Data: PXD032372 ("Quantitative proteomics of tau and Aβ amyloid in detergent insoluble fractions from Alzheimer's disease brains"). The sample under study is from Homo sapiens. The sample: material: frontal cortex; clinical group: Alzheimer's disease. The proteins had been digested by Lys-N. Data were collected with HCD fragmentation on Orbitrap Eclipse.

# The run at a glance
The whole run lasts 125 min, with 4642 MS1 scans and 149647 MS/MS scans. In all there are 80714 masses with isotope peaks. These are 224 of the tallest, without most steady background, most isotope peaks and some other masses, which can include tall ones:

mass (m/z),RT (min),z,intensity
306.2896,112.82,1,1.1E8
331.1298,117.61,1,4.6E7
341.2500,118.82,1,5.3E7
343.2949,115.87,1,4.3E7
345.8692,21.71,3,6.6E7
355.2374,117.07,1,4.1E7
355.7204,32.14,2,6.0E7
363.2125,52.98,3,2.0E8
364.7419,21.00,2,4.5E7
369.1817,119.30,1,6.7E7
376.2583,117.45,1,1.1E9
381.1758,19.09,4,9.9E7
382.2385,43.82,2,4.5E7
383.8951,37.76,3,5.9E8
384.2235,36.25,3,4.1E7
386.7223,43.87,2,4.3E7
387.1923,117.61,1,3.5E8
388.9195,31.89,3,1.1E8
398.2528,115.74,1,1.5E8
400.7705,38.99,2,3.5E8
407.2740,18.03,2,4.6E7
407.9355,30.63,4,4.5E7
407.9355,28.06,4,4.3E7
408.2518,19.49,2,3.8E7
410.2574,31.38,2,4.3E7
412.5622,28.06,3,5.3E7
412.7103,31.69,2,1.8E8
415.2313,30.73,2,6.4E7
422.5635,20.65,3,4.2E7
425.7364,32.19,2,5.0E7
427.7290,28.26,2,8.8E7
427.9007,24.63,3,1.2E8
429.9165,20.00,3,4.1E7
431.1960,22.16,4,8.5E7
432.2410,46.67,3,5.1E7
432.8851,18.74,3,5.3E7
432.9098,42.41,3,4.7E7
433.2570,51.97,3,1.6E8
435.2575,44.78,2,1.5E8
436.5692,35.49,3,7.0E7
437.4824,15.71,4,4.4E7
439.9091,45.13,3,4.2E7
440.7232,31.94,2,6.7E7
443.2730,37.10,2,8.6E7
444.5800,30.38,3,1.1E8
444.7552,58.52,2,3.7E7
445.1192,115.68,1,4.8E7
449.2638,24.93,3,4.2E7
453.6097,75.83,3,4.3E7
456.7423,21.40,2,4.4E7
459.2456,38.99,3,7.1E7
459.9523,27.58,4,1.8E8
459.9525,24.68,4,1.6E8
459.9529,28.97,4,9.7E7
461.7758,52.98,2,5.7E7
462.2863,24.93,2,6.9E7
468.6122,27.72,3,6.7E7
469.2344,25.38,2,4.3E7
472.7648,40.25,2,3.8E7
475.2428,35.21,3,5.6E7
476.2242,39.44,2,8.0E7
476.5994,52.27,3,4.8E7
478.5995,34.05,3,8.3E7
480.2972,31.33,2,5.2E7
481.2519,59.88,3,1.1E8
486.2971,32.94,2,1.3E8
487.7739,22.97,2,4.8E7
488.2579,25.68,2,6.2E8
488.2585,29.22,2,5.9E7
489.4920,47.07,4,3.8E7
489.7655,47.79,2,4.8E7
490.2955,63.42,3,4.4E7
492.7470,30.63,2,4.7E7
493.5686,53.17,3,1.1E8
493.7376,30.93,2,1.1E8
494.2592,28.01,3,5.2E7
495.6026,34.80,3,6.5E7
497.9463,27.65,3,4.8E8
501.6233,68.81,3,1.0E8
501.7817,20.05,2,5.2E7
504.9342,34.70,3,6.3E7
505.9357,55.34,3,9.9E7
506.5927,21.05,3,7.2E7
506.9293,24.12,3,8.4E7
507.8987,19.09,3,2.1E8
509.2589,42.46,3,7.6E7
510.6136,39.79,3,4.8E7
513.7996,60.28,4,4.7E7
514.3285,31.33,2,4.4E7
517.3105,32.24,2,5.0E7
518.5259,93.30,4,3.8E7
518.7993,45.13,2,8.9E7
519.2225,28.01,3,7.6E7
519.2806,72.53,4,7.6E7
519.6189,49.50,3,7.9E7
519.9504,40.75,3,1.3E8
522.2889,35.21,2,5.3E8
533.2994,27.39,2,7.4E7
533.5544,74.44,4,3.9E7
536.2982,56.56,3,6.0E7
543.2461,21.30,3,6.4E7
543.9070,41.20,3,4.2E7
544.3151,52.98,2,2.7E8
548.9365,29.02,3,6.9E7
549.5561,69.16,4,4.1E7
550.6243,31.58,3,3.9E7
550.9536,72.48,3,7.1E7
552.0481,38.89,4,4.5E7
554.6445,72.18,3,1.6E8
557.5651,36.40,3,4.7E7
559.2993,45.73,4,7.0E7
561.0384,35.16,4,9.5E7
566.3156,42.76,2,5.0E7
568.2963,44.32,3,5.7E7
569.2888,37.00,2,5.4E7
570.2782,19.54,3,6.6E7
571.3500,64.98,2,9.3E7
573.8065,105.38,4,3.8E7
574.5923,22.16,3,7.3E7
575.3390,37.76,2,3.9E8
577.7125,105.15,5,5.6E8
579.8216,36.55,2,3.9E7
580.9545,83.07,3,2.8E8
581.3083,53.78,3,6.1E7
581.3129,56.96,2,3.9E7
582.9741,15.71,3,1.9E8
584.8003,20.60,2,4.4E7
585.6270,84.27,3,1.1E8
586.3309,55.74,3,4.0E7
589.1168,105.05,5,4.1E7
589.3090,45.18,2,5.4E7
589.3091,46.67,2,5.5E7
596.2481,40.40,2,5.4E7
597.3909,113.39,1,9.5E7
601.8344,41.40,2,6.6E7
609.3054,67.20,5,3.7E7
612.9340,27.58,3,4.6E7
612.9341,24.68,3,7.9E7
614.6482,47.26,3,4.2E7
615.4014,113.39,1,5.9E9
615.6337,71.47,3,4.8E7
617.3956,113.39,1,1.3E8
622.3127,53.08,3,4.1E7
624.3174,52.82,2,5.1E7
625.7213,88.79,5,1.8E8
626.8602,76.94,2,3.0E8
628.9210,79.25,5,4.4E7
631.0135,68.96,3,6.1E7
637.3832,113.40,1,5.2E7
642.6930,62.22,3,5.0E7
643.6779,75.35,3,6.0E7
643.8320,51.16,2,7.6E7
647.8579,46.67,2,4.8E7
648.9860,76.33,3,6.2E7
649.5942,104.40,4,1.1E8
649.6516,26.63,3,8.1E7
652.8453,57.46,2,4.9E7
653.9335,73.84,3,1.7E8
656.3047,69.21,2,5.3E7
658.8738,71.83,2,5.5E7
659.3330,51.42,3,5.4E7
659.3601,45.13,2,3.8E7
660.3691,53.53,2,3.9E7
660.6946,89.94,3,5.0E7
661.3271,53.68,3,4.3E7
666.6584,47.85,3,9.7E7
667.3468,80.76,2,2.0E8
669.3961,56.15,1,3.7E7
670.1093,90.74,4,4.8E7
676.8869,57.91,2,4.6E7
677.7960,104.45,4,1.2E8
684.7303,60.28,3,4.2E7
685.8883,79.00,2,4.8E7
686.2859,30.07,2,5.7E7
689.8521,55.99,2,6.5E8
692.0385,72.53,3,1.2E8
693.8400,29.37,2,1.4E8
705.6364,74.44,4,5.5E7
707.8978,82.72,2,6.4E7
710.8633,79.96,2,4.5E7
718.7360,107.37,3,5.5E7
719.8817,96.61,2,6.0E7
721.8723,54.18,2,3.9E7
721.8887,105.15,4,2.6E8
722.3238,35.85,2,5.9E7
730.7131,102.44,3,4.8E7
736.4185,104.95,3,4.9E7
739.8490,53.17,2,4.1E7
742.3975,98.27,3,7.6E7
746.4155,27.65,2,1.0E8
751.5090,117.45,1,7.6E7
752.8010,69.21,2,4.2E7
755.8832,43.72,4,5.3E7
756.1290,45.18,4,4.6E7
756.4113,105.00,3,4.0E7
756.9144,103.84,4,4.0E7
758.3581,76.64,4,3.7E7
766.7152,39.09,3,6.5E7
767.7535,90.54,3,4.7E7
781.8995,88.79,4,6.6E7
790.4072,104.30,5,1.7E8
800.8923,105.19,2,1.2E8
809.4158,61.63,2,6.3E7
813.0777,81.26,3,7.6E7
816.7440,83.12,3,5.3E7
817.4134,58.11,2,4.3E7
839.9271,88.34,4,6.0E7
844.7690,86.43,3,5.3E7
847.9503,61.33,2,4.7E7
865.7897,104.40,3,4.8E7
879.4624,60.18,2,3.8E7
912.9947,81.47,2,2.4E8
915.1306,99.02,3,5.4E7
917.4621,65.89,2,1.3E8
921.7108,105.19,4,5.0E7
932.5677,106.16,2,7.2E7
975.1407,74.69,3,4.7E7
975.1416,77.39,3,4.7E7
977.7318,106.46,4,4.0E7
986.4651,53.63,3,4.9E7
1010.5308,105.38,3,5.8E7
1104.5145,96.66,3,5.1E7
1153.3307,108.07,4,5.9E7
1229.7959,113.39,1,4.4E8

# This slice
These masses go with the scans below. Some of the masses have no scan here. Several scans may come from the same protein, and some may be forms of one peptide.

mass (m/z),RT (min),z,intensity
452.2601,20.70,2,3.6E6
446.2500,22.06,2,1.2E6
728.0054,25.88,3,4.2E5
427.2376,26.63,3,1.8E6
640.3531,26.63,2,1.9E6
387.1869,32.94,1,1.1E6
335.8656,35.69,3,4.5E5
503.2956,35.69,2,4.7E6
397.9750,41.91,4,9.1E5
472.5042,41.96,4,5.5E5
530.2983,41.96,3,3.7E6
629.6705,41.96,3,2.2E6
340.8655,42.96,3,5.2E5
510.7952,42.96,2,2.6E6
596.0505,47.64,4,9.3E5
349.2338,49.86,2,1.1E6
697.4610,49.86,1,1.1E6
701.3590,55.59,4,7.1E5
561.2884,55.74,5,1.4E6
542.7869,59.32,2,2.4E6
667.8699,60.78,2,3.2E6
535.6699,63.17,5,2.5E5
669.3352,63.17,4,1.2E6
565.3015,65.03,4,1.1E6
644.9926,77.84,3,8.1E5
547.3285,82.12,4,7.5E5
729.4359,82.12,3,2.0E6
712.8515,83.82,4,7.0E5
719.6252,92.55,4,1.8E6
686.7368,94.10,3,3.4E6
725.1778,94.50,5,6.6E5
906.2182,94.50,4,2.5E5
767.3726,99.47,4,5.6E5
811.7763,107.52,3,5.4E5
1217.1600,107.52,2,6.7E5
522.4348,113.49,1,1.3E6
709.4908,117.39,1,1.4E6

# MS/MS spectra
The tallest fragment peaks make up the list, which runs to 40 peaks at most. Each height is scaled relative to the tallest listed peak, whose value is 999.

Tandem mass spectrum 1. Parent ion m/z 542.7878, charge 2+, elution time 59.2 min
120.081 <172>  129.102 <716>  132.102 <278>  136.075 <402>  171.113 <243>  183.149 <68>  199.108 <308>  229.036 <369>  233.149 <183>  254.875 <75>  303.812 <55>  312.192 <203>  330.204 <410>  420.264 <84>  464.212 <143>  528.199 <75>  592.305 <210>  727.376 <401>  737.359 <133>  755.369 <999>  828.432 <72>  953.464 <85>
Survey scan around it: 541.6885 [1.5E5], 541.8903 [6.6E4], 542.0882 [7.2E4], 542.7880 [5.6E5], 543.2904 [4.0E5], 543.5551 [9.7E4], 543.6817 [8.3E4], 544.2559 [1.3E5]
Peaks accounted for: 132.102 y1 +L, 233.149 y2 +T, 330.204 y3 +P, 592.305 b6, 755.369 b7 +Y, 953.464 b9 +PT, 312.192 y3-H2O, 737.359 b7-H2O, 727.376 a7, 171.113 int PT-CO, 199.108 int PT, 136.075 imm. Y
Potential peptides:
1. KYGVSGYPTL, probability 90%
Source protein: Protein disulfide-isomerase A3 (PDIA3, P30101)

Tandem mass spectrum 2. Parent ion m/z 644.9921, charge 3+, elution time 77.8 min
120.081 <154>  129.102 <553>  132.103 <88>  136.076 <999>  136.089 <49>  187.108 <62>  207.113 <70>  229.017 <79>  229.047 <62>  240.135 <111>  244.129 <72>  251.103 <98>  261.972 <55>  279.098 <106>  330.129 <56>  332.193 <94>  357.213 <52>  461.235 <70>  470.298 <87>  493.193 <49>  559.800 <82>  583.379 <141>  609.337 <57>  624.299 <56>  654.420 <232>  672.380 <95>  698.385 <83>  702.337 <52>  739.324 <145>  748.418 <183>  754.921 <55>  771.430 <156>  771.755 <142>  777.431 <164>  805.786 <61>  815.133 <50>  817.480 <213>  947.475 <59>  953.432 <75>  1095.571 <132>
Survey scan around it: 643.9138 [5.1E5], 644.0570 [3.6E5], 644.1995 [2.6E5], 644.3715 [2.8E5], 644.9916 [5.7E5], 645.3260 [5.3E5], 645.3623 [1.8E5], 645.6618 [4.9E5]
Peaks accounted for: 332.193 y3 +KNA, 461.235 y4 +E, 624.299 y5 +Y, 739.324 y6 +D, 244.129 b2 +KD, 357.213 b3 +L, 470.298 b4 +L, 583.379 b5 +I, 654.420 b6 +A, 817.480 b7 +Y, 1095.571 b9 +YD, 251.103 int YD-CO, 279.098 int YD, 330.129 int DVD, 493.193 int YDVD, 136.076 imm. Y
Potential peptides:
1. KDLLIAYYDVDYEKNA, probability 99%
Source protein: Protein disulfide-isomerase A3 (PDIA3, P30101)

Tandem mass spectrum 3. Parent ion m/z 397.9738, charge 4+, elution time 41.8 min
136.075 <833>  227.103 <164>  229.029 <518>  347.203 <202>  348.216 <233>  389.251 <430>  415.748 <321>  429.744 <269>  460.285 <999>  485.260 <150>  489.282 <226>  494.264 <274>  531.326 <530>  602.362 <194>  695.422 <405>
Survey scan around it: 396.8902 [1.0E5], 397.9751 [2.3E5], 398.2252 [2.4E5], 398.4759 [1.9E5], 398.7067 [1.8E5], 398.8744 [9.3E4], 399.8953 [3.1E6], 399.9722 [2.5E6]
Peaks accounted for: 389.251 y3 +TRL, 460.285 y4 +A, 531.326 y5 +A, 602.362 y6 +A, 695.422 b6, 348.216 b6^2, 429.744 b7^2 +Y, 494.264 b8^2 +E, 485.260 b8-H2O^2, 227.103 int PE, 136.075 imm. Y
Potential peptides:
1. KRLAPEYEAAATRL, probability 90%
Source protein: Protein disulfide-isomerase A3 (PDIA3, P30101)

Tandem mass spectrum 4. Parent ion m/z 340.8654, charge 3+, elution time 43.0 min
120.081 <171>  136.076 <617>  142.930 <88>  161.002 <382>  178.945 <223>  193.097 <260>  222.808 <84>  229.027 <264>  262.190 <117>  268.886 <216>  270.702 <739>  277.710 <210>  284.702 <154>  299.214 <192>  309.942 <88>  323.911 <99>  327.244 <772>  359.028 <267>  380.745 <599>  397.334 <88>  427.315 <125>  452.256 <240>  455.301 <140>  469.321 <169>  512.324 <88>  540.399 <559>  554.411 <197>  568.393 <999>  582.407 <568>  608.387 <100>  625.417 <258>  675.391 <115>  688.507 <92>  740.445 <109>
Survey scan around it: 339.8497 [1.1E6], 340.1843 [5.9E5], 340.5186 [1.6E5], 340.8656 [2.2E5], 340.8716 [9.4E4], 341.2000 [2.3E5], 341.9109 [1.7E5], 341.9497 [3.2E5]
Peaks accounted for: 455.301 b4, 568.393 b5 +I, 284.702 b5^2, 625.417 b6 +G, 452.256 b8^2 +YD, 608.387 b6-NH3, 427.315 a4, 540.399 a5, 136.076 imm. Y
Potential peptides:
1. KRGIIGYDV, probability 95%
Source protein: ATP synthase F(0) complex subunit g, mitochondrial (ATP5MG, O75964)

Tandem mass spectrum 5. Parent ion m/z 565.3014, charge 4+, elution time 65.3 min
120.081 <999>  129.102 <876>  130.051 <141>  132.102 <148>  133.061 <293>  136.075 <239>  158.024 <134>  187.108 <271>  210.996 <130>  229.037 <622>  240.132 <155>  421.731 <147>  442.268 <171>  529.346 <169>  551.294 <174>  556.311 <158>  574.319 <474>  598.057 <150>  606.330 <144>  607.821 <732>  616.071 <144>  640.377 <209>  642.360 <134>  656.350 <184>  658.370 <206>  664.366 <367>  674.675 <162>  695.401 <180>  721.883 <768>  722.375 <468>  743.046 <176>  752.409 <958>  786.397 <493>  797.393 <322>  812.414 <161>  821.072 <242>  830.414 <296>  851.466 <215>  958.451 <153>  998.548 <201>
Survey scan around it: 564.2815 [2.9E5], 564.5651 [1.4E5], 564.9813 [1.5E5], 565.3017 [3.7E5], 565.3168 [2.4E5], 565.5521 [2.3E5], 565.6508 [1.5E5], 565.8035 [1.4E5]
Peaks accounted for: 133.061 y1 +N, 574.319 y5, 129.102 b2^2 +KK, 442.268 b7^2, 607.821 b10^2 +TDD, 664.366 b11^2 +L, 721.883 b12^2 +D, 786.397 b13^2 +E, 556.311 y5-H2O
Potential peptides:
1. KKIERLDTDDLDEIEKIAN, probability 90%
Source protein: ATP-dependent RNA helicase DDX19A (DDX19A, Q9NUU7) (or a close relative)

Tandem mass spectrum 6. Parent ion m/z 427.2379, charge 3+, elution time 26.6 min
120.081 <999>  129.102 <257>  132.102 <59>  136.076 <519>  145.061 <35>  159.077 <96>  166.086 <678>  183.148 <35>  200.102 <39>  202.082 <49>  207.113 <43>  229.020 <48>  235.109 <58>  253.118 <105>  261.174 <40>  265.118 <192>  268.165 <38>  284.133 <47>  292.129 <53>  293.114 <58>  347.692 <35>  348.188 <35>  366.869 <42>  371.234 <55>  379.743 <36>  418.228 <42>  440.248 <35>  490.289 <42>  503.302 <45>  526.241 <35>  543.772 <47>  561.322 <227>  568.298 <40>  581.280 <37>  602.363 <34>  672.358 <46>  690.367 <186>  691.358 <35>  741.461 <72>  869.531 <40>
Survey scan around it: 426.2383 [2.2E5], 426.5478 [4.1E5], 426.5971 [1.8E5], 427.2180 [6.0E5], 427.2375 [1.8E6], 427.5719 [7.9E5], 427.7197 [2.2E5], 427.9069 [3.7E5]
Peaks accounted for: 166.086 y1 +F, 253.118 y2 +S, 129.102 b2^2 +KK, 741.461 b7, 371.234 b7^2, 235.109 y2-H2O, 292.129 y3-H2O, 145.061 int GS, 159.077 int SA, 200.102 int AQ, 202.082 int NS, 120.081 imm. F
Potential peptides:
1. KKIVNSAQTGSF, probability 90%
Source protein: ATP synthase F(0) complex subunit g, mitochondrial (ATP5MG, O75964)

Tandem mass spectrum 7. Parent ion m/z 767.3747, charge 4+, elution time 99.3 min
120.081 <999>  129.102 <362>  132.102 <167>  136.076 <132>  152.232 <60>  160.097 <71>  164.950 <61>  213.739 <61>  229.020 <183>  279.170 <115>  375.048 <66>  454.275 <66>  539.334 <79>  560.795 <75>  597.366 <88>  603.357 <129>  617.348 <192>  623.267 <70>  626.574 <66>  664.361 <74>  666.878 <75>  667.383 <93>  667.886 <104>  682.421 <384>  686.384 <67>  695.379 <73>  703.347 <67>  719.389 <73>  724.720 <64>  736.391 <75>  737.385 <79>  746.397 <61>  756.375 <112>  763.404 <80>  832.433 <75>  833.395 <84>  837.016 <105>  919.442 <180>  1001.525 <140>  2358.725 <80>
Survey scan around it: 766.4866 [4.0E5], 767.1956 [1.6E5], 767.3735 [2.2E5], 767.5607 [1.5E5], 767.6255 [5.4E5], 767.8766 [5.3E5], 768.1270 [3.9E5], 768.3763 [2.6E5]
Peaks accounted for: 132.102 y1 +L, 279.170 y2 +F, 703.347 y6, 129.102 b2^2 +KK, 560.795 b10^2, 617.348 b11^2 +I, 666.878 b12^2 +V, 695.379 b13^2 +G, 686.384 b13-H2O^2, 120.081 imm. F, 667.383 b12^2+i, 667.886 b12^2+2i
Potential peptides:
1. KKFISDKDASIVGFFDDSFSEAHSEFL, probability 90%
Source protein: Protein disulfide-isomerase A3 (PDIA3, P30101)

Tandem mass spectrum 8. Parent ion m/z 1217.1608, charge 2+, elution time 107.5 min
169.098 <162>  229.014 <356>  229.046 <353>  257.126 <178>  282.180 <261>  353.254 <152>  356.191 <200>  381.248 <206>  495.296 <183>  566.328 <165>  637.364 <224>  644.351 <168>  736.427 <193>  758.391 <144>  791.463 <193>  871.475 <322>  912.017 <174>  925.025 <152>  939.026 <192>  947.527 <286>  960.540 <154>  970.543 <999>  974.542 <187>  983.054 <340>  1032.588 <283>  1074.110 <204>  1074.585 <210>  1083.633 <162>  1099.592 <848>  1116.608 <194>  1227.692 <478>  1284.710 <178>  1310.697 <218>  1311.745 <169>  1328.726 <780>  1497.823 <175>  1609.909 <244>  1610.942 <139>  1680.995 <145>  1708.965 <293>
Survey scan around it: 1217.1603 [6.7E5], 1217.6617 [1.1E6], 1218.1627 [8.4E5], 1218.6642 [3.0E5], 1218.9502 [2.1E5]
Peaks accounted for: 644.351 b5, 758.391 b6 +N, 871.475 b7 +L, 970.543 b8 +V, 1099.592 b9 +E, 1227.692 b10 +K, 1328.726 b11 +T, 1609.909 b14 +PAL, 1708.965 b15 +V, 912.017 b16^2 +N, 947.527 b17^2 +A, 983.054 b18^2 +A, 1032.588 b19^2 +V, 1310.697 b11-H2O, 939.026 b17-NH3^2, 974.542 b18-NH3^2, 1074.110 b20-H2O^2, 1074.585 b20-NH3^2, 169.098 int PA, 257.126 int NAA, 282.180 int PAL, 356.191 int VNAA, 381.248 int PALV, 495.296 int PALVN, 566.328 int PALVNA
Potential peptides:
1. [Acetyl]-AQFVRNLVEKTPALVNAAVTYS, probability 99%
Source protein: ATP synthase F(0) complex subunit g, mitochondrial (ATP5MG, O75964)

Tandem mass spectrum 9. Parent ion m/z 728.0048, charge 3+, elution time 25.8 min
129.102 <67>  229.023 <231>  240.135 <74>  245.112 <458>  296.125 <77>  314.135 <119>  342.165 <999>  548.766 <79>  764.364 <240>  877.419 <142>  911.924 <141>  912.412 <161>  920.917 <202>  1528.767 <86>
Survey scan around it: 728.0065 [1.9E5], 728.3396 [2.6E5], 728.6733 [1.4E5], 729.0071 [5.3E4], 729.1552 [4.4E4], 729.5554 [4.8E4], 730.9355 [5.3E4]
Peaks accounted for: 245.112 y2 +PE, 342.165 y3 +P, 764.364 b13^2, 877.419 b15^2 +PE, 920.917 b16^2 +S, 240.135 b2-H2O, 911.924 b16-H2O^2, 912.412 b16-NH3^2, 296.125 int PES-H2O, 314.135 int PES
Potential peptides:
1. KEKTPSPKEEDEEPESPPE, probability 60%
Source protein: Nuclear ubiquitous casein and cyclin-dependent kinase substrate 1 (NUCKS1, Q9H1E3), if the peptide is right

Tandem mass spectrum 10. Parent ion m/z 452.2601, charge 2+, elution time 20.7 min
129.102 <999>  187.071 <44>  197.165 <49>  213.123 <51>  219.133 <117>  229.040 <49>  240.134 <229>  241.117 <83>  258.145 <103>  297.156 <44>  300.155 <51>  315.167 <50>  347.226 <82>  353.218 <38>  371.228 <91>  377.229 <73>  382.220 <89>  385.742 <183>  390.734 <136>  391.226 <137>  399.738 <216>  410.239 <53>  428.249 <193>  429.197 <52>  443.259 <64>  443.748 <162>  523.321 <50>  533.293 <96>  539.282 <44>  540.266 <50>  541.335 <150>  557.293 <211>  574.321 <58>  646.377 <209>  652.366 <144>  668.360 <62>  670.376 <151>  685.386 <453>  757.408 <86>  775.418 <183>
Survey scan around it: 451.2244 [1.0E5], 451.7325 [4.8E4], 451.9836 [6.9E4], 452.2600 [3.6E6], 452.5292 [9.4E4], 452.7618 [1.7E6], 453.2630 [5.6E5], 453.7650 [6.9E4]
Peaks accounted for: 219.133 y2 +LS, 347.226 y3 +K, 533.293 y5 +GE, 646.377 y6 +L, 775.418 y7 +E, 258.145 b2 +KE, 371.228 b3 +L, 428.249 b4 +G, 557.293 b5 +E, 685.386 b6 +K, 399.738 b7^2 +L, 757.408 y7-H2O, 240.134 b2-H2O, 241.117 b2-NH3, 353.218 b3-H2O, 410.239 b4-H2O, 539.282 b5-H2O, 540.266 b5-NH3, 668.360 b6-NH3, 390.734 b7-H2O^2, 391.226 b7-NH3^2, 443.259 parent-H2O^2, 443.748 parent-NH3^2, 187.071 int GE, 297.156 int GEK-H2O, 300.155 int ELG, 315.167 int GEK, 429.197 int ELGE
Potential peptides:
1. KELGEKLS, probability 98%
Source protein: Protein disulfide-isomerase A3 (PDIA3, P30101) (or a close relative)

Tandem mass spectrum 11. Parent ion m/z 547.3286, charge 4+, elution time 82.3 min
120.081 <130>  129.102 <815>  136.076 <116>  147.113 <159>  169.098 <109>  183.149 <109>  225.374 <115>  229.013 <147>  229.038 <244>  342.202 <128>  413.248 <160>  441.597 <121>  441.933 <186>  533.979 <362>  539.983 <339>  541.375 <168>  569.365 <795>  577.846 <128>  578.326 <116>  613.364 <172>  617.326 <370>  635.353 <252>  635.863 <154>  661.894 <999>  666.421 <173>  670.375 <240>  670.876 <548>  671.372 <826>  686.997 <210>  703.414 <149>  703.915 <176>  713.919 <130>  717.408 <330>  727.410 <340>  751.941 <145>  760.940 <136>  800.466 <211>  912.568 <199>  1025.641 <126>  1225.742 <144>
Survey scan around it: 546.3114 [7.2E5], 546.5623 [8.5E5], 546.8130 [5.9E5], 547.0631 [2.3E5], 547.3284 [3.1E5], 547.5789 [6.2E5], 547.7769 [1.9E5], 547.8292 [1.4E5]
Peaks accounted for: 147.113 y1 +K, 912.568 y8, 1025.641 y9 +I, 577.846 y10^2 +E, 1225.742 y11 +A, 613.364 y11^2, 661.894 y12^2 +P, 441.597 y12^3, 760.940 y14^2 +PT, 539.983 y15^3 +P, 569.365 b5, 666.421 b6 +P, 129.102 y1-H2O, 703.414 y13-H2O^2, 703.915 y13-NH3^2, 751.941 y14-H2O^2, 800.466 y15-H2O^2, 342.202 int VEL, 441.933 y12^3+i
Potential peptides:
1. KVELVPPTPAEIPRAIQSLK, probability 90%
Source protein: ATP synthase F(0) complex subunit g, mitochondrial (ATP5MG, O75964)

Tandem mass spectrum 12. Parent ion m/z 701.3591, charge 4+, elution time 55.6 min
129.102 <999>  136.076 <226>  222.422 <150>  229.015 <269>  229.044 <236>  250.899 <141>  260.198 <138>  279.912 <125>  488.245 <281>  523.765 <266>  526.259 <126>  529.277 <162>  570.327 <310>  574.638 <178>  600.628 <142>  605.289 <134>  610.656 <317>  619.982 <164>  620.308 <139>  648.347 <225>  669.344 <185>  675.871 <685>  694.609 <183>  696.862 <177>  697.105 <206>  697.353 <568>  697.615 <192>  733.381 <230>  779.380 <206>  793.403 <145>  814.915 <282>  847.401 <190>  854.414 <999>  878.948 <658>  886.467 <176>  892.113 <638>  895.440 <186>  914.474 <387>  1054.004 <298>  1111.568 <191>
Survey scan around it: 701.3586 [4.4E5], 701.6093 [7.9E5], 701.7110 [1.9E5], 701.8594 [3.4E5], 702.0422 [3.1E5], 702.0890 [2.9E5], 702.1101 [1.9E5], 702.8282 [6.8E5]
Peaks accounted for: 260.198 y2 +LK, 675.871 y13^2, 733.381 y14^2 +D, 814.915 y15^2 +Y, 878.948 y17^2 +GA, 914.474 y18^2 +A, 854.414 y24^3, 892.113 y25^3 +I, 488.245 b8^2, 523.765 b9^2 +A, 1054.004 b20^2, 129.102 y1-H2O, 696.862 parent-H2O^4, 697.105 parent-NH3^4, 136.076 imm. Y, 697.353 parent-NH3^4+i
Potential peptides:
1. KIFRDGEEAGAYDGPRTADGIVSHLK, probability 90%
Source protein: Protein disulfide-isomerase A3 (PDIA3, P30101)

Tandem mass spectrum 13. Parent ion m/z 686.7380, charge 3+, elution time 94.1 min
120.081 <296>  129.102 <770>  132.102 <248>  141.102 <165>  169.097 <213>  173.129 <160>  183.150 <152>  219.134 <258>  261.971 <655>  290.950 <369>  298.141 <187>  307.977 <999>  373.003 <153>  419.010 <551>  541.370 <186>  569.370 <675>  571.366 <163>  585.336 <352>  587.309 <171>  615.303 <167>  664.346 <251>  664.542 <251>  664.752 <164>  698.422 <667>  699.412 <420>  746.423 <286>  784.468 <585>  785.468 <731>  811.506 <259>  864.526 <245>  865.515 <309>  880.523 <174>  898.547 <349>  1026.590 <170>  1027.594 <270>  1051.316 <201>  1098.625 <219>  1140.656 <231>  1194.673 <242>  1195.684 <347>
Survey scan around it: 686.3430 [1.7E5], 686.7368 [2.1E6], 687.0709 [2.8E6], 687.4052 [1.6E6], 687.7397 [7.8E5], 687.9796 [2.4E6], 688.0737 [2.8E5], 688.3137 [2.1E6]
Peaks accounted for: 132.102 y1 +L, 219.134 y2 +S, 784.468 y7, 1026.590 y9 +EI, 1194.673 y11 +PA, 569.370 b5, 864.526 b8 +PPT, 880.523 y8-NH3, 541.370 a5, 1195.684 y11+i
Potential peptides:
1. KVELVPPTPAEIPRAIQSL, probability 90%
Source protein: ATP synthase F(0) complex subunit g, mitochondrial (ATP5MG, O75964)

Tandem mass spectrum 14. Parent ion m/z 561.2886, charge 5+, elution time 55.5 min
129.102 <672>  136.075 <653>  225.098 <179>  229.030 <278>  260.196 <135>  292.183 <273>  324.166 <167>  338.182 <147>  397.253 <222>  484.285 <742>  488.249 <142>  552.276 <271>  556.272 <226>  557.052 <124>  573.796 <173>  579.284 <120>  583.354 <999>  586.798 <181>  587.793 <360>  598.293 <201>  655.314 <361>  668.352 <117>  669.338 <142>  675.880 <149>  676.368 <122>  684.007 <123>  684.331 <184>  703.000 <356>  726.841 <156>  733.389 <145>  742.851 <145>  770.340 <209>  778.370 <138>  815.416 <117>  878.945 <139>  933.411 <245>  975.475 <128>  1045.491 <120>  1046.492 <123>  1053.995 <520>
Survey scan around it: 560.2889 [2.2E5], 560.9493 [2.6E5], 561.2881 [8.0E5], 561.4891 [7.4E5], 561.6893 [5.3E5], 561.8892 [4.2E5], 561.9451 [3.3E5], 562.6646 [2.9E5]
The same neutral mass as scan 12, in a different charge state and at about the same time. The peaks in common include scan 12's b8^2, b20^2, y2, y13^2, y14^2 and y17^2.
Peaks accounted for: 260.196 y2 +LK, 397.253 y3 +H, 484.285 y4 +S, 583.354 y5 +V, 292.183 y5^2, 675.880 y13^2, 733.389 y14^2 +D, 878.945 y17^2 +GAY, 975.475 b8, 488.249 b8^2, 552.276 b10^2 +AG, 587.793 b11^2 +A, 669.338 b12^2 +Y, 726.841 b13^2 +D, 1053.995 b20^2, 703.000 b20^3, 129.102 y1-H2O, 579.284 b11-NH3^2, 1045.491 b20-NH3^2, 225.098 int SH, 324.166 int VSH, 338.182 int SHL, 598.293 int PRTADG, 136.075 imm. Y
Potential peptides:
1. KIFRDGEEAGAYDGPRTADGIVSHLK, probability 90%
Source protein: Protein disulfide-isomerase A3 (PDIA3, P30101)

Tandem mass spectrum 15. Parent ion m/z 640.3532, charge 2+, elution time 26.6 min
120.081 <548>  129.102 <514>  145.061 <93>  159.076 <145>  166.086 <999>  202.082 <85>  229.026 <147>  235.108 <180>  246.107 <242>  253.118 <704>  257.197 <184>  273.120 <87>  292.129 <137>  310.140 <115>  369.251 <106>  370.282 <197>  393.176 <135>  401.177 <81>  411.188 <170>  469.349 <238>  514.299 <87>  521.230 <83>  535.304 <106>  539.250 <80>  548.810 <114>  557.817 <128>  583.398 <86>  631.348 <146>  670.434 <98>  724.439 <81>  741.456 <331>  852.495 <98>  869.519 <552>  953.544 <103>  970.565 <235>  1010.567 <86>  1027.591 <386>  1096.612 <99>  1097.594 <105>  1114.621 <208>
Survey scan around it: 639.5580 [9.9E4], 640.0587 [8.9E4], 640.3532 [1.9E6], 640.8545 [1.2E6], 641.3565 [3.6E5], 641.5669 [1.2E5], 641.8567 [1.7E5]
The same neutral mass as scan 6, in a different charge state and at about the same time. Shared peaks include that scan's b7, y1 and y2.
Peaks accounted for: 166.086 y1 +F, 253.118 y2 +S, 310.140 y3 +G, 411.188 y4 +T, 539.250 y5 +Q, 257.197 b2 +KK, 370.282 b3 +I, 469.349 b4 +V, 583.398 b5 +N, 670.434 b6 +S, 741.456 b7 +A, 869.519 b8 +Q, 970.565 b9 +T, 1027.591 b10 +G, 514.299 b10^2, 1114.621 b11 +S, 557.817 b11^2, 235.108 y2-H2O, 292.129 y3-H2O, 393.176 y4-H2O, 521.230 y5-H2O, 724.439 b7-NH3, 852.495 b8-NH3, 953.544 b9-NH3, 1010.567 b10-NH3, 1096.612 b11-H2O, 1097.594 b11-NH3, 548.810 b11-H2O^2, 631.348 parent-H2O^2, 145.061 int GS, 159.076 int SA, 202.082 int NS, 246.107 int TGS, 273.120 int NSA, 401.177 int NSAQ, 120.081 imm. F
Potential peptides:
1. KKIVNSAQTGSF, probability 99%
Source protein: ATP synthase F(0) complex subunit g, mitochondrial (ATP5MG, O75964)

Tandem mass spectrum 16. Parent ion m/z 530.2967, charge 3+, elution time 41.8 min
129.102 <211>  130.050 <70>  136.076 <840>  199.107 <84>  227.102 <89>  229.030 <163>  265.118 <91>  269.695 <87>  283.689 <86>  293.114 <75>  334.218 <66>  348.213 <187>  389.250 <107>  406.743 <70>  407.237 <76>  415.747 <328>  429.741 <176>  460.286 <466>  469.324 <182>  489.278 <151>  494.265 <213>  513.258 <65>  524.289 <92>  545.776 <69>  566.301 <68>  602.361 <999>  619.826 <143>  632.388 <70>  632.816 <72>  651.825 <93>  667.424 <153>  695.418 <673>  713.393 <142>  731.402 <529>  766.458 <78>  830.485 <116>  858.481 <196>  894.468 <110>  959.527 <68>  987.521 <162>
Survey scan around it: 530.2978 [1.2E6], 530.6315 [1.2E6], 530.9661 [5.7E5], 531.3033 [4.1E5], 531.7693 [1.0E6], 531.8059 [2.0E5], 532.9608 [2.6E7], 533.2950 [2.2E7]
Same neutral mass as scan 3, at another charge and at about the same time. Shared peaks include scan 3's b6, b6^2, b7^2, b8^2, y3, y4 and y6.
Peaks accounted for: 389.250 y3 +TRL, 460.286 y4 +A, 602.361 y6 +AA, 731.402 y7 +E, 894.468 y8 +Y, 469.324 b4, 283.689 b5^2 +P, 695.418 b6 +E, 348.213 b6^2, 858.481 b7 +Y, 429.741 b7^2, 987.521 b8 +E, 494.265 b8^2, 713.393 y7-H2O, 667.424 a6, 830.485 a7, 959.527 a8, 524.289 parent-H2O^3, 199.107 int PE-CO, 227.102 int PE, 265.118 int EY-CO, 293.114 int EY, 136.076 imm. Y
Potential peptides:
1. KRLAPEYEAAATRL, probability 99%
Source protein: Protein disulfide-isomerase A3 (PDIA3, P30101)

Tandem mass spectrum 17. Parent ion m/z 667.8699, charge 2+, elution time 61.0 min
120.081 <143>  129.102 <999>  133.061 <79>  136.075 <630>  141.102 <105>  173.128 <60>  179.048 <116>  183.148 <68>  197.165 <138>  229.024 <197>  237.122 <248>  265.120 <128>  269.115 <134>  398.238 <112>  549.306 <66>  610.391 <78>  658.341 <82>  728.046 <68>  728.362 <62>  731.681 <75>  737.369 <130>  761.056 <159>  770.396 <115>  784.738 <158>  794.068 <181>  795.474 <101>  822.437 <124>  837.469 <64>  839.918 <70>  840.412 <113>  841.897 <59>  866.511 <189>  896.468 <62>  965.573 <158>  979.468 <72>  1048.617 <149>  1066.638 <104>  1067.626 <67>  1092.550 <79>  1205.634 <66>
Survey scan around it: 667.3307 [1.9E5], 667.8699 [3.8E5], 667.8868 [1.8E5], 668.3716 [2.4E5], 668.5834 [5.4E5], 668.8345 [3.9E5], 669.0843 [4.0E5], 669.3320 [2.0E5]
Peaks accounted for: 269.115 y2 +YS, 398.238 b4, 610.391 b6 +LV, 795.474 b8 +NA, 866.511 b9 +A, 965.573 b10 +V, 1066.638 b11 +T, 1048.617 b11-H2O, 136.075 imm. Y
Potential peptides:
1. KTPALVNAAVTYS, probability 99%
Source protein: ATP synthase F(0) complex subunit g, mitochondrial (ATP5MG, O75964)

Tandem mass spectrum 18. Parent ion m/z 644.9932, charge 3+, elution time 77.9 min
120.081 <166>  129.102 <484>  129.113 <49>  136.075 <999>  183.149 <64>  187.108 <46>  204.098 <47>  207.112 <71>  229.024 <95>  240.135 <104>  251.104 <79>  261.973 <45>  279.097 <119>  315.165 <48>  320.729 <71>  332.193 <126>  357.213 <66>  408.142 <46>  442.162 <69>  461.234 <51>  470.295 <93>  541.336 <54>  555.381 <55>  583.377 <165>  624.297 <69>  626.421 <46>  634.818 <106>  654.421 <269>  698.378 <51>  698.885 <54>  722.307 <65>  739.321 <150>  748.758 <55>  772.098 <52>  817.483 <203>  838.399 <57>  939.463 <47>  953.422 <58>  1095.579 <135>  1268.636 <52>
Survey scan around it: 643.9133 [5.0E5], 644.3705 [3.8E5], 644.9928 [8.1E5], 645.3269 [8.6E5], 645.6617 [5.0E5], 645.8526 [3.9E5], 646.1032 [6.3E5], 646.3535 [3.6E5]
The same precursor as scan 2 and at about the same time. Recurring here: that scan's b5, b6, b7, b9, y3, y4, y5 and y6.
Peaks accounted for: 204.098 y2 +NA, 332.193 y3 +K, 461.234 y4 +E, 624.297 y5 +Y, 739.321 y6 +D, 838.399 y7 +V, 953.422 y8 +D, 357.213 b3 +KDL, 470.295 b4 +L, 583.377 b5 +I, 654.421 b6 +A, 817.483 b7 +Y, 1095.579 b9 +YD, 315.165 y3-NH3, 722.307 y6-NH3, 626.421 a6, 251.104 int YD-CO, 279.097 int YD, 408.142 int DYE, 442.162 int YYD, 136.075 imm. Y
Potential peptides:
1. KDLLIAYYDVDYEKNA, probability 99%
Source protein: Protein disulfide-isomerase A3 (PDIA3, P30101)

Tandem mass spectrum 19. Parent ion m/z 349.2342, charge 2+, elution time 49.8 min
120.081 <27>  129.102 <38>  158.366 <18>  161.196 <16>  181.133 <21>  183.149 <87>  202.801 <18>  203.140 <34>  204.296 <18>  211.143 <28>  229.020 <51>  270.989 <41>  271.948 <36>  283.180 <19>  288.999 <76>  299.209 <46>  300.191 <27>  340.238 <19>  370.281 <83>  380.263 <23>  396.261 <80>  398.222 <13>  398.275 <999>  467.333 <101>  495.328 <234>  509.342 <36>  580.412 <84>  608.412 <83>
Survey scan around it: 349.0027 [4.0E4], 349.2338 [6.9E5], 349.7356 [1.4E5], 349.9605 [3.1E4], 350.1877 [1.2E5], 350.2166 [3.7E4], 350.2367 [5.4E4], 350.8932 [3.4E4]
Peaks accounted for: 203.140 y2 +LA, 300.191 y3 +P, 299.209 b3 +KGI, 398.275 b4 +V, 495.328 b5 +P, 608.412 b6 +L, 380.263 b4-H2O, 370.281 a4, 467.333 a5, 183.149 int PL-CO, 211.143 int PL
Potential peptides:
1. KGIVPLA, probability 99%
Source protein: Protein disulfide-isomerase A3 (PDIA3, P30101)

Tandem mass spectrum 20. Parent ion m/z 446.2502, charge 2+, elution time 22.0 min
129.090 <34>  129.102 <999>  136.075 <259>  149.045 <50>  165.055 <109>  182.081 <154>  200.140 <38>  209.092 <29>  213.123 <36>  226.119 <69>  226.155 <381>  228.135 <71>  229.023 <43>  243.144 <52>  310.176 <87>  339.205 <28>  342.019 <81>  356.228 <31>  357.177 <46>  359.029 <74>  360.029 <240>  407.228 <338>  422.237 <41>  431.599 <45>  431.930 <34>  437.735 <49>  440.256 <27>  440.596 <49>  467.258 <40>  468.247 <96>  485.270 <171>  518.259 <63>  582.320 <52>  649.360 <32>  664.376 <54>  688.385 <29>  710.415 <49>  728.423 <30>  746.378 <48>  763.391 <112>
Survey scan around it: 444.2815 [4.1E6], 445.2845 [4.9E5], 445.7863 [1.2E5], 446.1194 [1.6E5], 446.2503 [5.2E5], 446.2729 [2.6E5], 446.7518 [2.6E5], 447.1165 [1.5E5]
Peaks accounted for: 182.081 y1 +Y, 310.176 y2 +K, 407.228 y3 +P, 649.360 y5 +LE, 763.391 y6 +N, 243.144 b2 +KN, 356.228 b3 +L, 485.270 b4 +E, 582.320 b5 +P, 710.415 b6 +K, 518.259 y4-H2O, 746.378 y6-NH3, 226.119 b2-NH3, 339.205 b3-NH3, 467.258 b4-H2O, 468.247 b4-NH3, 437.735 parent-NH3^2, 200.140 int NL-CO, 226.155 int PK, 228.135 int NL, 357.177 int NLE, 136.075 imm. Y
Potential peptides:
1. KNLEPKY, probability 99%
Source protein: Protein disulfide-isomerase A3 (PDIA3, P30101)

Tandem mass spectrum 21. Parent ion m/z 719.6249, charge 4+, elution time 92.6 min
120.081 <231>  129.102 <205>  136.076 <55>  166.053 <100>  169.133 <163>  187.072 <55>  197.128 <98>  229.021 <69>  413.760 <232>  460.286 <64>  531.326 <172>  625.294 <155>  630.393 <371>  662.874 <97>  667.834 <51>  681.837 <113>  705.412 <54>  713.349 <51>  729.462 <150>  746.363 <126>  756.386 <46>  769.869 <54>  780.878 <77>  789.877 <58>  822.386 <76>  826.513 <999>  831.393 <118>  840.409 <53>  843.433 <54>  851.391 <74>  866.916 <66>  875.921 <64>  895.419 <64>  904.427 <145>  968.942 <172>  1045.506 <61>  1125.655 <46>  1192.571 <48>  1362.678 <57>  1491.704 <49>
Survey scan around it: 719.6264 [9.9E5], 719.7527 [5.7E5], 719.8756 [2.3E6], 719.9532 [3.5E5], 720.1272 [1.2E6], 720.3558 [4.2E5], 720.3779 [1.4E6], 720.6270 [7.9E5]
Peaks accounted for: 460.286 y4, 531.326 y5 +A, 630.393 y6 +V, 729.462 y7 +V, 826.513 y8 +P, 413.760 y8^2, 1125.655 y11 +GEI, 843.433 b7, 1045.506 b9 +SD, 1192.571 b10 +F, 625.294 b11^2 +G, 1362.678 b12 +L, 681.837 b12^2, 1491.704 b13 +E, 746.363 b13^2, 789.877 b14^2 +S, 840.409 b15^2 +T, 875.921 b16^2 +A, 904.427 b17^2 +G, 968.942 b18^2 +E, 780.878 b14-H2O^2, 831.393 b15-H2O^2, 866.916 b16-H2O^2, 895.419 b17-H2O^2, 169.133 int PV-CO, 187.072 int GE, 197.128 int PV, 120.081 imm. F
Potential peptides:
1. KTFSHELSDFGLESTAGEIPVVAIRTA, probability 99%
Source protein: Protein disulfide-isomerase A3 (PDIA3, P30101)

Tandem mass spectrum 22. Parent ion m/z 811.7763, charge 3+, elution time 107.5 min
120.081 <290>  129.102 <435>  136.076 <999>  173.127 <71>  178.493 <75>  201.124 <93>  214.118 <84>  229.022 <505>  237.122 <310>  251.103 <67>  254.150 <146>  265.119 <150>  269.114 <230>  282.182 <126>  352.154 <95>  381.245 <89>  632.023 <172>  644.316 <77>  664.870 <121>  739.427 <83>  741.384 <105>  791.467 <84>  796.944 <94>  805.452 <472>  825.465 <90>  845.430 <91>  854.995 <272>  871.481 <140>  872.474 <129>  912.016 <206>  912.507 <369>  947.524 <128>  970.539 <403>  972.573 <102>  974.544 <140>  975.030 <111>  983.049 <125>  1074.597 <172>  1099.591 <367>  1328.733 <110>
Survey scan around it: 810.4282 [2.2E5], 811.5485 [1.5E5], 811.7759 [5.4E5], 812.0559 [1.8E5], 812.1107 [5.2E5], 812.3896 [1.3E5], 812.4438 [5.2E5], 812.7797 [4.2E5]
Same neutral mass as scan 8, at another charge and at about the same time. The peaks in common include scan 8's b7, b8, b9, b11, b16^2, b17^2 and b18^2.
Peaks accounted for: 269.114 y2 +YS, 871.481 b7, 970.539 b8 +V, 1099.591 b9 +E, 1328.733 b11 +KT, 664.870 b11^2, 805.452 b14^2 +PAL, 854.995 b15^2 +V, 912.016 b16^2 +N, 947.524 b17^2 +A, 983.049 b18^2 +A, 251.103 y2-H2O, 352.154 y3-H2O, 796.944 b14-NH3^2, 974.544 b18-NH3^2, 1074.597 b20-NH3^2, 214.118 a2, 173.127 int VT-CO, 201.124 int VT, 237.122 int TY-CO, 265.119 int TY, 282.182 int PAL, 120.081 imm. F, 136.076 imm. Y
Potential peptides:
1. [Acetyl]-AQFVRNLVEKTPALVNAAVTYS, probability 90%
Source protein: ATP synthase F(0) complex subunit g, mitochondrial (ATP5MG, O75964)

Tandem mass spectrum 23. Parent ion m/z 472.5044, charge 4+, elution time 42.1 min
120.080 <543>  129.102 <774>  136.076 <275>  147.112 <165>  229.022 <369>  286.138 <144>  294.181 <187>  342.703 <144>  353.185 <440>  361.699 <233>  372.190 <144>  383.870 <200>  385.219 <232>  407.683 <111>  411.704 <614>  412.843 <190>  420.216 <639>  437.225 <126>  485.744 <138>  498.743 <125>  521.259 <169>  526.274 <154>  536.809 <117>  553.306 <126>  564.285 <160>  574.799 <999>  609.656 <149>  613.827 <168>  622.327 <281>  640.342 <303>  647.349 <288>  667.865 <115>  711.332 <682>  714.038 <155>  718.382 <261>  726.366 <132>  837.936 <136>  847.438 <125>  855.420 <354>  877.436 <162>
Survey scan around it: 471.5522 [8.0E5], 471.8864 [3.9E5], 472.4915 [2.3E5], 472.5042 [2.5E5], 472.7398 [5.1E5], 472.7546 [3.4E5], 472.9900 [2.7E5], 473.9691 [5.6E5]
Peaks accounted for: 147.112 y1 +K, 294.181 y2 +F, 526.274 y8^2, 574.799 y9^2 +P, 385.219 b4, 553.306 b6 +PA, 640.342 b7 +S, 129.102 y1-H2O, 120.080 b2-H2O^2, 622.327 b7-H2O, 361.699 b8-NH3^2
Potential peptides:
1. KQAGPASVPLRTEEEFK, probability 90%
Source protein: Protein disulfide-isomerase A3 (PDIA3, P30101)

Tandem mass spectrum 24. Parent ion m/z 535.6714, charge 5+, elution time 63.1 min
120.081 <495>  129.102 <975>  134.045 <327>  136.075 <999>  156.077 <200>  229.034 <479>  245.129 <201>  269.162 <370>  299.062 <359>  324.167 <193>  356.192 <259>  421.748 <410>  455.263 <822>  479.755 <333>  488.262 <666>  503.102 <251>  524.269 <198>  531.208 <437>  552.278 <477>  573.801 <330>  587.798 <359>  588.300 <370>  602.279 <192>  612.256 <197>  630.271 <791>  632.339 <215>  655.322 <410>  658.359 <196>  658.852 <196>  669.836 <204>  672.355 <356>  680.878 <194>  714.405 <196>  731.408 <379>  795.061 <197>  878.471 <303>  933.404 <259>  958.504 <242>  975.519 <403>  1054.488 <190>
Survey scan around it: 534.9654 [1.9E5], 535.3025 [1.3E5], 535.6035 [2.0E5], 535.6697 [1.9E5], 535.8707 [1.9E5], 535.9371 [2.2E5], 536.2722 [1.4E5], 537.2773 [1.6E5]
Compared with scan 14, this peptide measures about 128.09 Da lighter. The peaks in common include that scan's b10^2 and b11^2. Moved by the same mass: that scan's y3 to 269.162 (y2 here), y4 to 356.192 (y3 here), y5 to 455.263 (y4 here).
Peaks accounted for: 269.162 y2 +HL, 356.192 y3 +S, 455.263 y4 +V, 552.278 b10^2, 587.798 b11^2 +A, 324.167 int VSH, 120.081 imm. F, 136.075 imm. Y, 588.300 b11^2+i
Potential peptides:
1. KIFRDGEEAGAYDGPRTADGIVSHL, probability 90%
Source protein: Protein disulfide-isomerase A3 (PDIA3, P30101)

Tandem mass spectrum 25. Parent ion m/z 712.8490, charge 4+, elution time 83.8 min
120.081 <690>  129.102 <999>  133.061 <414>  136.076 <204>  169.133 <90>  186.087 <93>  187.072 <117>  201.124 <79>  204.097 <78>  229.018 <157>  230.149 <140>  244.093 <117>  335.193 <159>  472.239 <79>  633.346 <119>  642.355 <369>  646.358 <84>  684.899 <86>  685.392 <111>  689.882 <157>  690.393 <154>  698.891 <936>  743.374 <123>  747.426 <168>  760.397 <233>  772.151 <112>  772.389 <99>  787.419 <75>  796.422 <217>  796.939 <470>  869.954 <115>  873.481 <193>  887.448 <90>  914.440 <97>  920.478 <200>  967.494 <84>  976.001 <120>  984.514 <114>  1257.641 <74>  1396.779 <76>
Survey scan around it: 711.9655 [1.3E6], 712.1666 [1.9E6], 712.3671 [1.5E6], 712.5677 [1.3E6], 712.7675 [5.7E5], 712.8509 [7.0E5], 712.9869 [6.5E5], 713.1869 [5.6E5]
Peaks accounted for: 204.097 y2 +QG, 787.419 y7, 646.358 b5, 760.397 b6 +N, 873.481 b7 +I, 186.087 y2-H2O, 187.072 y2-NH3, 743.374 b6-NH3, 120.081 imm. F
Potential peptides:
1. KFIQENIFGIC[Carbamidomethyl]PHMTEDNKDLIQG selected as M+1, probability 85%
Source protein: Protein disulfide-isomerase A3 (PDIA3, P30101)

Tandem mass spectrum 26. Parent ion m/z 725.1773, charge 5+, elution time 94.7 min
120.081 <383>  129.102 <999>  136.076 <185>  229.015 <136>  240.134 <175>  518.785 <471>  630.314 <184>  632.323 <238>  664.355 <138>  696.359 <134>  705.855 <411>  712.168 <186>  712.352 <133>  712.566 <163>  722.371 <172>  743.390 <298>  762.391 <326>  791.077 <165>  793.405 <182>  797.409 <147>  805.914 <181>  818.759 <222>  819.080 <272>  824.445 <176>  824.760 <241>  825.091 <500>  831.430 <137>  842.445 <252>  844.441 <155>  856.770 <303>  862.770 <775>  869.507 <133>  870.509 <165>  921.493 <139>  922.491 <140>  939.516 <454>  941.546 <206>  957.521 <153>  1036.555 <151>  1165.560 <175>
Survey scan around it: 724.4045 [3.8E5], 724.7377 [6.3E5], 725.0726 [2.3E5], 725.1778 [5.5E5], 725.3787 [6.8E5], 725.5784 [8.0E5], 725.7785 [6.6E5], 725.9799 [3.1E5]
Peaks accounted for: 630.314 y5, 743.390 y6 +I, 939.516 y8 +PV, 1036.555 y9 +P, 518.785 y9^2, 129.102 b2^2 +KK, 632.323 b11^2, 705.855 b12^2 +F, 762.391 b13^2 +I, 805.914 b14^2 +S, 791.077 b20^3, 824.760 b21^3 +T, 862.770 b22^3 +N, 824.445 y7-H2O, 921.493 y8-H2O, 922.491 y8-NH3, 797.409 b14-NH3^2, 696.359 int PVIQEE, 120.081 imm. F, 136.076 imm. Y, 825.091 b21^3+i
Potential peptides:
1. KKYEGGRELSDFISYLQREATNPPVIQEEKP, probability 90%
Source protein: Protein disulfide-isomerase A3 (PDIA3, P30101)

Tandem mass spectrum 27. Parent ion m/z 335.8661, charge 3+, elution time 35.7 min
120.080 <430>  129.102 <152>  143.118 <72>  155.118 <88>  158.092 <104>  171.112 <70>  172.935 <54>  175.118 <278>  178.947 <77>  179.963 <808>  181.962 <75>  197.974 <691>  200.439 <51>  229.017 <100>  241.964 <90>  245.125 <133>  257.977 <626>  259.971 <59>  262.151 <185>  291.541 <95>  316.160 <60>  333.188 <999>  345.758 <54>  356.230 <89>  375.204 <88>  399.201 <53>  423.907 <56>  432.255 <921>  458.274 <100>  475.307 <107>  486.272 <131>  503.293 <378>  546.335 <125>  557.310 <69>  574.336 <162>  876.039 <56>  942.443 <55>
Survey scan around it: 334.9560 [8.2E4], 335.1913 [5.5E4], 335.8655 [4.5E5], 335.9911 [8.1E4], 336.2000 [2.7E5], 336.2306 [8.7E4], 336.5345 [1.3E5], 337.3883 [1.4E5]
Peaks accounted for: 175.118 y1 +R, 262.151 y2 +S, 333.188 y3 +A, 432.255 y4 +V, 356.230 b3 +KLN, 503.293 b4 +F, 574.336 b5 +A, 158.092 y1-NH3, 245.125 y2-NH3, 316.160 y3-NH3, 486.272 b4-NH3, 557.310 b5-NH3, 546.335 a5, 143.118 int AV-CO, 171.112 int AV, 375.204 int LNF, 120.080 imm. F
Potential peptides:
1. KLNFAVASR, probability 99%
Source protein: Protein disulfide-isomerase A3 (PDIA3, P30101)

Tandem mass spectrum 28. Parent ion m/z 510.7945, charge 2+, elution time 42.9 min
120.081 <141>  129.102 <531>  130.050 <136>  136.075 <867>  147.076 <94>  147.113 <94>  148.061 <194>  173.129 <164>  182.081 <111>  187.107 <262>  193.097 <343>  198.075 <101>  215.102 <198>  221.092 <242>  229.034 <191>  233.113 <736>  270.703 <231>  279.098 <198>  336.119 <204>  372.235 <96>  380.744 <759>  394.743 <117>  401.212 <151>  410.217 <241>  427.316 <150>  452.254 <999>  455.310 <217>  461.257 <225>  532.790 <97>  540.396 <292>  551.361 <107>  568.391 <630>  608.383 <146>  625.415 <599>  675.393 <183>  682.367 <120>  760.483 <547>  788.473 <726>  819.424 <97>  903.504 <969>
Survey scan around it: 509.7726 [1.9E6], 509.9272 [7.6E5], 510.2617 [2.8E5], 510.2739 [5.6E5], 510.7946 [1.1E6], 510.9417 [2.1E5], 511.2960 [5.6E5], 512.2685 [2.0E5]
Same neutral mass as scan 4, at another charge and at about the same time. Shared peaks include that scan's b4, b5, b6 and b8^2.
Peaks accounted for: 233.113 y2 +DV, 455.310 b4, 568.391 b5 +I, 625.415 b6 +G, 788.473 b7 +Y, 394.743 b7^2, 903.504 b8 +D, 452.254 b8^2, 215.102 y2-H2O, 551.361 b5-NH3, 608.383 b6-NH3, 427.316 a4, 540.396 a5, 760.483 a7, 193.097 int GY-CO, 221.092 int GY, 279.098 int YD, 336.119 int GYD, 136.075 imm. Y
Potential peptides:
1. KRGIIGYDV, probability 99%
Source protein: ATP synthase F(0) complex subunit g, mitochondrial (ATP5MG, O75964)

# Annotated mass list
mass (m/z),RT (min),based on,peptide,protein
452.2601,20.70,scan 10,KELGEKLS,PDIA3 (or a close relative)
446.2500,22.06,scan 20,KNLEPKY,PDIA3
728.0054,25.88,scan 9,KEKTPSPKEEDEEPESPPE (uncertain),"NUCKS1, if the peptide is right"
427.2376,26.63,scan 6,KKIVNSAQTGSF,ATP5MG
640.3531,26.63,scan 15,KKIVNSAQTGSF,ATP5MG
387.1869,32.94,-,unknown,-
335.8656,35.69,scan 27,KLNFAVASR,PDIA3
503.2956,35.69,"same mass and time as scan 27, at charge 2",KLNFAVASR,PDIA3
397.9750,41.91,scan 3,KRLAPEYEAAATRL,PDIA3
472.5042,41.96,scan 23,KQAGPASVPLRTEEEFK,PDIA3
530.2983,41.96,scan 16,KRLAPEYEAAATRL,PDIA3
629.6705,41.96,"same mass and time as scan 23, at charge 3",KQAGPASVPLRTEEEFK,PDIA3
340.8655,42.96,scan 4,KRGIIGYDV,ATP5MG
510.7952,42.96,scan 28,KRGIIGYDV,ATP5MG
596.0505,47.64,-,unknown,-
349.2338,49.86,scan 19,KGIVPLA,PDIA3
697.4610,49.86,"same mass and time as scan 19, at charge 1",KGIVPLA,PDIA3
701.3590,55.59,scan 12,KIFRDGEEAGAYDGPRTADGIVSHLK,PDIA3
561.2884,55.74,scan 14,KIFRDGEEAGAYDGPRTADGIVSHLK,PDIA3
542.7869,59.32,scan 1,KYGVSGYPTL,PDIA3
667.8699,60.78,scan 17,KTPALVNAAVTYS,ATP5MG
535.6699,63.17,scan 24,KIFRDGEEAGAYDGPRTADGIVSHL,PDIA3
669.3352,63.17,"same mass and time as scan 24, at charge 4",KIFRDGEEAGAYDGPRTADGIVSHL,PDIA3
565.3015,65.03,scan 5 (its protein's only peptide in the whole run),KKIERLDTDDLDEIEKIAN,DDX19A (or a close relative) (rests on one peptide)
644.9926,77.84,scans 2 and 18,KDLLIAYYDVDYEKNA,PDIA3
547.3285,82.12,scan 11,KVELVPPTPAEIPRAIQSLK,ATP5MG
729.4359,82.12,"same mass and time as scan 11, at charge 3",KVELVPPTPAEIPRAIQSLK,ATP5MG
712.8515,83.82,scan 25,KFIQENIFGIC[Carbamidomethyl]PHMTEDNKDLIQG selected as M+1,PDIA3
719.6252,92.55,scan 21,KTFSHELSDFGLESTAGEIPVVAIRTA,PDIA3
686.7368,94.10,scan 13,KVELVPPTPAEIPRAIQSL,ATP5MG
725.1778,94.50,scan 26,KKYEGGRELSDFISYLQREATNPPVIQEEKP,PDIA3
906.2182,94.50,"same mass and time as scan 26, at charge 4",KKYEGGRELSDFISYLQREATNPPVIQEEKP,PDIA3
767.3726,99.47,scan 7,KKFISDKDASIVGFFDDSFSEAHSEFL,PDIA3
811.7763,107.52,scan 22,[Acetyl]-AQFVRNLVEKTPALVNAAVTYS,ATP5MG
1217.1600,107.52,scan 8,[Acetyl]-AQFVRNLVEKTPALVNAAVTYS,ATP5MG
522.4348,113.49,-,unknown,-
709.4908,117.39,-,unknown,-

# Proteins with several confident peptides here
- Scans 1, 2, 3, 7, 10, 12, 14, 16, 18, 19, 20, 21, 23, 24, 25, 26 and 27: 14 peptides of Protein disulfide-isomerase A3 (PDIA3, P30101). These scans cover residues 61-81, 94-172, 234-273, 296-331, 410-424 and 465-495 of its 505 residues. 1 of the peptides could also come from a close relative.
- Scans 4, 6, 8, 11, 13, 15, 17, 22 and 28: 6 peptides of ATP synthase F(0) complex subunit g, mitochondrial (ATP5MG, O75964). These scans cover residues 2-23, 35-65 and 95-103 of its 103 residues.